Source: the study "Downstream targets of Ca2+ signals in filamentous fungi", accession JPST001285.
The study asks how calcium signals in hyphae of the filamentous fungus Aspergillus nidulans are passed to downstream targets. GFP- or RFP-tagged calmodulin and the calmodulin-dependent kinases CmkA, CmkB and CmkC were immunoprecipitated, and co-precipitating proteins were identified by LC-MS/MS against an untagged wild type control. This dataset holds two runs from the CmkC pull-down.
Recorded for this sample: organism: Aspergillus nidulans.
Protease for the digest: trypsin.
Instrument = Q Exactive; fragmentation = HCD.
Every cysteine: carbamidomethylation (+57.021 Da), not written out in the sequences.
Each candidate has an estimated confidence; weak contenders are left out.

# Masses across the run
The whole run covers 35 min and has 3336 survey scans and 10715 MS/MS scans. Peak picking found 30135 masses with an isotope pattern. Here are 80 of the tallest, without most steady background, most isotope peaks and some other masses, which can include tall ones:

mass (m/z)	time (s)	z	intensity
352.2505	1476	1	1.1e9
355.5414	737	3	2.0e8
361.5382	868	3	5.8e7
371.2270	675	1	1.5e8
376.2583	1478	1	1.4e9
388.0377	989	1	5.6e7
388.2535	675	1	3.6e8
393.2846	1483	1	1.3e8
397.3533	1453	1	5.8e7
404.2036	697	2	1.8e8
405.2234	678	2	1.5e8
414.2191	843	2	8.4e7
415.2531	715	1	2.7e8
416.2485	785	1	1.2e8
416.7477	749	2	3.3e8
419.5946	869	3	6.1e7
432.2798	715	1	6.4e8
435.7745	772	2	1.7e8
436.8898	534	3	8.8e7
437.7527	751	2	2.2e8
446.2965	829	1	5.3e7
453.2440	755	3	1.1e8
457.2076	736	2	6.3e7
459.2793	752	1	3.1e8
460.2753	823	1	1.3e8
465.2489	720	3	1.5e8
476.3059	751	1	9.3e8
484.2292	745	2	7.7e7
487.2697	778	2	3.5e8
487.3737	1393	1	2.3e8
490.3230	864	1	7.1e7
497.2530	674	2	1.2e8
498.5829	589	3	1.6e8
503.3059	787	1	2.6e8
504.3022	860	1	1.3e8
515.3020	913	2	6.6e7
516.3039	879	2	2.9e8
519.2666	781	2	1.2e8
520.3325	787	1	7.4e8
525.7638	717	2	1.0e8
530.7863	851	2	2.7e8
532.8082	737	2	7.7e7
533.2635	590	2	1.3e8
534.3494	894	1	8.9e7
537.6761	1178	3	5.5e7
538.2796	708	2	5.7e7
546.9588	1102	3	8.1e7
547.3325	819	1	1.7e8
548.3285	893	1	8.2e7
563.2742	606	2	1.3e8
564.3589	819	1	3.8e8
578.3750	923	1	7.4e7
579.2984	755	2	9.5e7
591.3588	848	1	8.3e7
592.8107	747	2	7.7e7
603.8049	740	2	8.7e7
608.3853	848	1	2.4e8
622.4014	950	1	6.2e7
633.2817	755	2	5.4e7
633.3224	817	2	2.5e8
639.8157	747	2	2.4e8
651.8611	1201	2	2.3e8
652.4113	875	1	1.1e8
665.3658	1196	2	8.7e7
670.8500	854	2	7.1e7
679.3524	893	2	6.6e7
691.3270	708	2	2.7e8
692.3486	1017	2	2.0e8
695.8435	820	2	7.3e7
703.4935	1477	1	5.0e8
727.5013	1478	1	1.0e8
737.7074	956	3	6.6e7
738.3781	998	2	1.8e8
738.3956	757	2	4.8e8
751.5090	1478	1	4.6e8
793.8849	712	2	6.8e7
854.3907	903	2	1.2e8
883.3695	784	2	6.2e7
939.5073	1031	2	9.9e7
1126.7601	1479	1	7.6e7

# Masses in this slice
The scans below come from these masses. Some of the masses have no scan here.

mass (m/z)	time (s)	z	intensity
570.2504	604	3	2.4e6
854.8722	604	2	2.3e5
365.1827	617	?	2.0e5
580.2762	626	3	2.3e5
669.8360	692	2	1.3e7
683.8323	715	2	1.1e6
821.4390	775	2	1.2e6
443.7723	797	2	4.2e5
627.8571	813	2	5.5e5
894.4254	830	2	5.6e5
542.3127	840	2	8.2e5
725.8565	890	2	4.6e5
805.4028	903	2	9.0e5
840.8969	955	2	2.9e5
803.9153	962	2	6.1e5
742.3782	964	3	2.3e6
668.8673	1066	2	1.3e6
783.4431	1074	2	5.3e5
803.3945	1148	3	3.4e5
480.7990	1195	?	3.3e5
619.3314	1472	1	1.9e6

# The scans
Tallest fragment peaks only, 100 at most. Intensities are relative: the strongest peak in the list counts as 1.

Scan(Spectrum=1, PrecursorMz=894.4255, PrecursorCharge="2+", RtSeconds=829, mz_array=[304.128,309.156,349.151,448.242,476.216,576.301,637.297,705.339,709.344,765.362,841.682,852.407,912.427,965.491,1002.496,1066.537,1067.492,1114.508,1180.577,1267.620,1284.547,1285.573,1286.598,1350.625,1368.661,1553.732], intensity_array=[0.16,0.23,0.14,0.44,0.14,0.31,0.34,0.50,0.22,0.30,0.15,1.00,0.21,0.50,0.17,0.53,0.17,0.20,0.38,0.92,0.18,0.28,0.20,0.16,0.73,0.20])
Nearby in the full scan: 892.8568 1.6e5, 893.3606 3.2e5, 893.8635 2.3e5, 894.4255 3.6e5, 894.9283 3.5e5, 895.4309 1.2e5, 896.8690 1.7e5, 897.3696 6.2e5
What it could be:
  AYGQTSNTLFEQAETK	0.99
Peaks accounted for: 852.407: y7; 1267.620: y11; 1368.661: y12; 1066.537: y9; 965.491: y8; 705.339: y6; 448.242: y4; 1180.577: y10; 576.301: y5; 1553.732: y14; 349.151: YGQ internal; 476.216: FEQA internal

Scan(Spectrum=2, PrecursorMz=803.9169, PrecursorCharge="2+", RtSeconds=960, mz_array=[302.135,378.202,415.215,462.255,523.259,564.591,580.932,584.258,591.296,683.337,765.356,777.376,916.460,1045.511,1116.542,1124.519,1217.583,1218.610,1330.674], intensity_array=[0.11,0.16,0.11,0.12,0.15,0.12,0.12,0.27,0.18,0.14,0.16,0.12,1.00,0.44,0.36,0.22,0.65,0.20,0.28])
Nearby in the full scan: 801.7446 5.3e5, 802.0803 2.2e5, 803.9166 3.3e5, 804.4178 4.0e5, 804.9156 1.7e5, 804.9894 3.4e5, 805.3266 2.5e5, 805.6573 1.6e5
What it could be:
  LYLTAEPLDEEVSK	0.99
Peaks accounted for: 916.460: y8; 1217.583: y11; 1045.511: y9; 1116.542: y10; 1330.674: y12; 584.258: PLDEE internal; 591.296: y5; 378.202: YLT internal; 523.259: y9++; 462.255: y4; 415.215: LTAE internal; 302.135: TAE internal

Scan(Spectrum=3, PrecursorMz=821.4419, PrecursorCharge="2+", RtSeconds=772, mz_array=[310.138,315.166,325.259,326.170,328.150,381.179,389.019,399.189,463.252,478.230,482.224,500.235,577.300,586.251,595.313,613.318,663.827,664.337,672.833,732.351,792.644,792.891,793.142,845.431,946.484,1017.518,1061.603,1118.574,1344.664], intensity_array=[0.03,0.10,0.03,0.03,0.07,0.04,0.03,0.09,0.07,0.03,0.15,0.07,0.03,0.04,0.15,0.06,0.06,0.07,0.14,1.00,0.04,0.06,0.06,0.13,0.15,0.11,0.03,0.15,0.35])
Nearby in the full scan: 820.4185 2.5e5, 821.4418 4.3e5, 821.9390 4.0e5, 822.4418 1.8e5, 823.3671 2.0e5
What it could be:
  VVVPETATIPGDSQTK	0.90
Peaks accounted for: 732.351: y7; 1344.664: y13; 946.484: y9; 1118.574: y11; 672.833: y13++; 845.431: y8; 1017.518: y10; 399.189: PETA internal; 463.252: y4; 328.150: PET internal; 500.235: PETAT internal; 663.827: y13-H2O++; 613.318: PETATI internal; 326.170: VPE internal; 310.138: PET-H2O internal

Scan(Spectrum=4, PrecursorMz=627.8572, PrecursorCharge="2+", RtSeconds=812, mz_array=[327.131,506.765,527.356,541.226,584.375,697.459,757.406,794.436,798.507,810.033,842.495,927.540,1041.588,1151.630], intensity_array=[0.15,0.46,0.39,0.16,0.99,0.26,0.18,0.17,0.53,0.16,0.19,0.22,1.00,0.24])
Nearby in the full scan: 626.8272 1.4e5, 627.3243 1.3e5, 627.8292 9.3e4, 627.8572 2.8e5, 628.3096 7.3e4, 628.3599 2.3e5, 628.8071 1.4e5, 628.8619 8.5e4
What it could be:
  NVNETIGPAVIK	0.99
Peaks accounted for: 1041.588: y10; 584.375: y6; 798.507: y8; 527.356: y5; 697.459: y7; 927.540: y9; 541.226: b5-NH3

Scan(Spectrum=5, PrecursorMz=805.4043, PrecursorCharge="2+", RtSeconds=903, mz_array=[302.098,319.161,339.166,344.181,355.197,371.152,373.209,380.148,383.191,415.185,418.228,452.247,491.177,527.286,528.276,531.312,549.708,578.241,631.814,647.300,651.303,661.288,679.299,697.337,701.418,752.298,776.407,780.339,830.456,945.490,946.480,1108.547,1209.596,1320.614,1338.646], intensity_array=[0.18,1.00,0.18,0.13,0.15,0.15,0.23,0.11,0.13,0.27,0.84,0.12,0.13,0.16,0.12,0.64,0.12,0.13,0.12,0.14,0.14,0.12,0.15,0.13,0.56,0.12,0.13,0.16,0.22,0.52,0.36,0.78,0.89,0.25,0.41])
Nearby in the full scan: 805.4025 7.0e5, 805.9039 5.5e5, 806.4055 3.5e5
What it could be:
  GTIETYDEGLIVN(deam)GK	0.95
Peaks accounted for: 319.161: y3; 1209.596: y11; 418.228: y4; 1108.547: y10; 531.312: y5; 701.418: y7; 945.490: y9; 1338.646: y12; 1320.614: y12-H2O; 830.456: y8; 302.098: DEG internal; 780.339: b7; 647.300: b6-H2O; 344.181: TIE internal; 383.191: b4-H2O

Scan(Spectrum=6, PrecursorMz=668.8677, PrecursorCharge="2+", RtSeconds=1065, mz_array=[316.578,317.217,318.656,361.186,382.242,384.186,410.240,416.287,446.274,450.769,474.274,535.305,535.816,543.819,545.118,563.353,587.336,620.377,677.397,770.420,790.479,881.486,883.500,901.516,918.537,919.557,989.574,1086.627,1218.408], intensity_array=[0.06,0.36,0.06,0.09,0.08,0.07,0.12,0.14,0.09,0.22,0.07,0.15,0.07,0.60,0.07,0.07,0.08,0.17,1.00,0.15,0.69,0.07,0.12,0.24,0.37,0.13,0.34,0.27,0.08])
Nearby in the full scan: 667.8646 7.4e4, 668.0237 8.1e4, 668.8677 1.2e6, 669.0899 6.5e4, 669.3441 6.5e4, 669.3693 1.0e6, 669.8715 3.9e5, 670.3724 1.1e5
What it could be:
  YSPAQIGGFVLGK	0.99
Peaks accounted for: 677.397: y7; 790.479: y8; 543.819: y11++; 918.537: y9; 317.217: y3; 989.574: y10; 1086.627: y11; 901.516: y9-NH3; 620.377: y6; 535.305: y11-NH3++; 416.287: y4; 410.240: PAQI internal; 361.186: GGFV internal; 587.336: y12++; 563.353: y5; 384.186: SPAQ internal

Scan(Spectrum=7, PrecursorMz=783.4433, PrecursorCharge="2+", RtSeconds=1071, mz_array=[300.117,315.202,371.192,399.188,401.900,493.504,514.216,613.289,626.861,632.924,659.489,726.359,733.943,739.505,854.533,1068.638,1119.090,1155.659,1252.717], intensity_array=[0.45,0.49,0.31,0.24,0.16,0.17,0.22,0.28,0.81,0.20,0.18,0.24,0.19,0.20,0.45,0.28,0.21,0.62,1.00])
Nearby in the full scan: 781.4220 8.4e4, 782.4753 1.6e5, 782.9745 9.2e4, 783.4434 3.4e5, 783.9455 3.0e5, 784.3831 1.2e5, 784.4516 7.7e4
What it could be:
  VDVPSDVDVILVAPK	0.99
Peaks accounted for: 1252.717: y12; 626.861: y12++; 1155.659: y11; 315.202: y3; 854.533: y8; 300.117: PSD internal; 1068.638: y10; 613.289: b6; 399.188: DVPS internal; 514.216: PSDVD internal; 739.505: y7

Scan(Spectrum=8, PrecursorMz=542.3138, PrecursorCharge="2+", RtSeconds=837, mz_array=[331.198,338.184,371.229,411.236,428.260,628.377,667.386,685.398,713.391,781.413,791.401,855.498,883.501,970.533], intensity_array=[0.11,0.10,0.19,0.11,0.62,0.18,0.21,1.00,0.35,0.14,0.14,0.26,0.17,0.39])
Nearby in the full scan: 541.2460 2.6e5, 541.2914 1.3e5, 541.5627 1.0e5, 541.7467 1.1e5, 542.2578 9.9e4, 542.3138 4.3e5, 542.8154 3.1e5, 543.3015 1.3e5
What it could be:
  IS(fo)GIGTVPVGR	0.30
Peaks accounted for: 685.398: y7; 428.260: y4; 970.533: y10; 855.498: y9; 667.386: y7-H2O; 371.229: IGTV internal; 628.377: y6; 411.236: y4-NH3

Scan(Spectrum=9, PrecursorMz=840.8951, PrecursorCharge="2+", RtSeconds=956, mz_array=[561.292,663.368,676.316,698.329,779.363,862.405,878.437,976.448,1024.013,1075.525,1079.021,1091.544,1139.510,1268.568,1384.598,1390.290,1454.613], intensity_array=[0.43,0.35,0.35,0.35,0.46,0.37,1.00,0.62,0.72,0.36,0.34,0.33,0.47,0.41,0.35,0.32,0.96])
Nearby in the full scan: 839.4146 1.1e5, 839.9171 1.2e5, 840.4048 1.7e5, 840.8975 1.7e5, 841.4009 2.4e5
What it could be:
  ILADEYNWDVTDAR	0.99
Peaks accounted for: 1454.613: y12; 976.448: y8; 1139.510: y9; 561.292: y5; 1268.568: y10; 862.405: y7; 676.316: y6

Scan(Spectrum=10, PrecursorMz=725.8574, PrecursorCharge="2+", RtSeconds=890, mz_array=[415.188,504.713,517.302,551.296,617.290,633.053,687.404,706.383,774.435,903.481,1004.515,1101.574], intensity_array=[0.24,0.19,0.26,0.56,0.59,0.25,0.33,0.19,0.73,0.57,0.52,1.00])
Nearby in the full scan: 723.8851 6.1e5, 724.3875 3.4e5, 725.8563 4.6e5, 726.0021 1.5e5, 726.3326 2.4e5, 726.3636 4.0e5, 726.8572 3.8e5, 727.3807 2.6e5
What it could be:
  GYEPTESGLADALK	0.90
Peaks accounted for: 1101.574: y11; 774.435: y8; 903.481: y9; 551.296: y11++; 1004.515: y10; 687.404: y7; 517.302: y5

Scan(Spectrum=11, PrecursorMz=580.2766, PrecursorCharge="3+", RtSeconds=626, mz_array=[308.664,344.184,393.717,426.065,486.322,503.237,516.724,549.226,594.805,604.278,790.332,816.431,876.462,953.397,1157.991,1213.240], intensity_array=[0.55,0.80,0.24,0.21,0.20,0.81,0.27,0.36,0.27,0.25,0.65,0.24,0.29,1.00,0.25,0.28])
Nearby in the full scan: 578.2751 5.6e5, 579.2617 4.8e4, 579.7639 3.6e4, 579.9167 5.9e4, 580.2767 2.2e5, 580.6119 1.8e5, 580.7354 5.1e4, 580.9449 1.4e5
What it could be:
  HVEHIAVYGEGNEER	0.90
Peaks accounted for: 953.397: y8; 503.237: b4; 344.184: b6++; 790.332: y7; 308.664: b5++; 393.717: b7++

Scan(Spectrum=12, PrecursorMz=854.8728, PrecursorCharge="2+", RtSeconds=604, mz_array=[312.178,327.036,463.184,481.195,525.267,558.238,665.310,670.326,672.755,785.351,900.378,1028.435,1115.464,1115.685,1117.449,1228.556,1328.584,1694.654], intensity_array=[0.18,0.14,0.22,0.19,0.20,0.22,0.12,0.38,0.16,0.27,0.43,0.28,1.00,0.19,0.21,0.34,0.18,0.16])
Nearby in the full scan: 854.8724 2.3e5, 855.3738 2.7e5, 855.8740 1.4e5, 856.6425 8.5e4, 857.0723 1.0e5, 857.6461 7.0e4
What it could be:
  SEYTLSQDDGTAEHR	0.99
Peaks accounted for: 1115.464: y10; 900.378: y8; 670.326: y6; 1228.556: y11; 1028.435: y9; 785.351: y7; 463.184: b4-H2O; 558.238: y10++; 481.195: b4; 312.178: y2; 665.310: y12++

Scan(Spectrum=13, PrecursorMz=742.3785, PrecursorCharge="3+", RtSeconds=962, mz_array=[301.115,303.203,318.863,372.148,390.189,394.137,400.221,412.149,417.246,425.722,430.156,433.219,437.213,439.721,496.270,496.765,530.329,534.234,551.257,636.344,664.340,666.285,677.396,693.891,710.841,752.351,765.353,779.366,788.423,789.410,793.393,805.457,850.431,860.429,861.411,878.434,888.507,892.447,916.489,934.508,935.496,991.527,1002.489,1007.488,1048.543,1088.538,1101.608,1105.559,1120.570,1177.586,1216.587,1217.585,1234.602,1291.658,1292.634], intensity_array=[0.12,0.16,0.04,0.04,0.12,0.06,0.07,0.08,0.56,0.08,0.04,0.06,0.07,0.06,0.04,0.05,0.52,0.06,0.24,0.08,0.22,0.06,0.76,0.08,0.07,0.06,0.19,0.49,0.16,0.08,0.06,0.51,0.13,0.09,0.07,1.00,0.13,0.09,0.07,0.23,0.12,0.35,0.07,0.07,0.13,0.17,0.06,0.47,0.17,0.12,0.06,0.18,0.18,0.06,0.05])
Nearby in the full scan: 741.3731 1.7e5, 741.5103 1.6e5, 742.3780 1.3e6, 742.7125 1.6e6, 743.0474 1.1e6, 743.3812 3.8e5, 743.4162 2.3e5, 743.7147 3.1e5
What it could be: unknown

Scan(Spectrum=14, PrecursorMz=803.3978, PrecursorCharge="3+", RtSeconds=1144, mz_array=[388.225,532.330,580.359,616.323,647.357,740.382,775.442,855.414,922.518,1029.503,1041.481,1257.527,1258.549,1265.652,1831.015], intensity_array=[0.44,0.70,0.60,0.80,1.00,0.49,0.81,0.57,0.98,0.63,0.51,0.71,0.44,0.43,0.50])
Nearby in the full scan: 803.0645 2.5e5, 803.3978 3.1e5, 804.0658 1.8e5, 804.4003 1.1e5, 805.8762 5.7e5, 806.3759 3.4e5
What it could be:
  NRPIVCDGETDEVFKDLMLR isolated at M+1	0.90
Peaks accounted for: 647.357: y5; 922.518: y7; 775.442: y6; 532.330: y4; 580.359: b5; 855.414: b7; 1041.481: b9; 740.382: b6; 388.225: y6++; 1265.652: y10

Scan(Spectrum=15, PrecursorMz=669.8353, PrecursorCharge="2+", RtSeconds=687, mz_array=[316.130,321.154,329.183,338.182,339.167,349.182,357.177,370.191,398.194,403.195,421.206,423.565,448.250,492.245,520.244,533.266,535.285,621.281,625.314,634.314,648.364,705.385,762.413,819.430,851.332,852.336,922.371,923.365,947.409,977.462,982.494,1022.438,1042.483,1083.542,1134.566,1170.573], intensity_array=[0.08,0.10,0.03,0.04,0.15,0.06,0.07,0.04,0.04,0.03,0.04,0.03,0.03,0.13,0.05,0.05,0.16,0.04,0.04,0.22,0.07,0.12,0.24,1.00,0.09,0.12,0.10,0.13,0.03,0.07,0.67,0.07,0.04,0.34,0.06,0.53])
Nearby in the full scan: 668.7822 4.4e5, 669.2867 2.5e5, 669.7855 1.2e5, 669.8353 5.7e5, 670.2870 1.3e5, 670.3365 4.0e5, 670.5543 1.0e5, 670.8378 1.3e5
What it could be:
  APSTYGGGLSVSSR	0.99
Peaks accounted for: 819.430: y9; 982.494: y10; 1170.573: y12; 1083.542: y11; 762.413: y8; 634.314: y13++; 535.285: y5; 339.167: b4-H2O; 492.245: a5; 705.385: y7; 648.364: y6; 357.177: b4; 349.182: y3; 533.266: y11-H2O++; 520.244: b5; 625.314: y13-H2O++; 329.183: a4; 448.250: y4

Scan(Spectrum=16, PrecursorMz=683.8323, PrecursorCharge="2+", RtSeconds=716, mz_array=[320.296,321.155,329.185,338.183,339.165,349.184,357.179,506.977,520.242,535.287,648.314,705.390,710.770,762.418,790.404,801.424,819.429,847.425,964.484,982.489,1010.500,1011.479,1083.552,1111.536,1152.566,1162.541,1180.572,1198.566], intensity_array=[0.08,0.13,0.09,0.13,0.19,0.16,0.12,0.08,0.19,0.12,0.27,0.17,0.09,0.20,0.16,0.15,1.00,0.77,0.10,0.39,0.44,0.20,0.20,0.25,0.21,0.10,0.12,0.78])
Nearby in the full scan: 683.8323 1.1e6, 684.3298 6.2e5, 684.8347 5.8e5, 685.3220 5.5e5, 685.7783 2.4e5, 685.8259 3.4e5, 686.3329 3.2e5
What it could be: unidentified

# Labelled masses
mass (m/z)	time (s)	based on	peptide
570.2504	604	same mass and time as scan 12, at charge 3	SEYTLSQDDGTAEHR
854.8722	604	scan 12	SEYTLSQDDGTAEHR
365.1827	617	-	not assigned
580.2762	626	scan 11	HVEHIAVYGEGNEER
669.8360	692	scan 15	APSTYGGGLSVSSR
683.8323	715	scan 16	not assigned
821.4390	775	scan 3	VVVPETATIPGDSQTK
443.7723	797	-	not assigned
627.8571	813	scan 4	NVNETIGPAVIK
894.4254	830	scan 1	AYGQTSNTLFEQAETK
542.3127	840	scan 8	IS(fo)GIGTVPVGR (only a guess)
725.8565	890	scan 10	GYEPTESGLADALK
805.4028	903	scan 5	GTIETYDEGLIVN(deam)GK
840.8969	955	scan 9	ILADEYNWDVTDAR
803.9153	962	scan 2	LYLTAEPLDEEVSK
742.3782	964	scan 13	not assigned
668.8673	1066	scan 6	YSPAQIGGFVLGK
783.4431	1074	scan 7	VDVPSDVDVILVAPK
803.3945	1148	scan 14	NRPIVCDGETDEVFKDLMLR isolated at M+1
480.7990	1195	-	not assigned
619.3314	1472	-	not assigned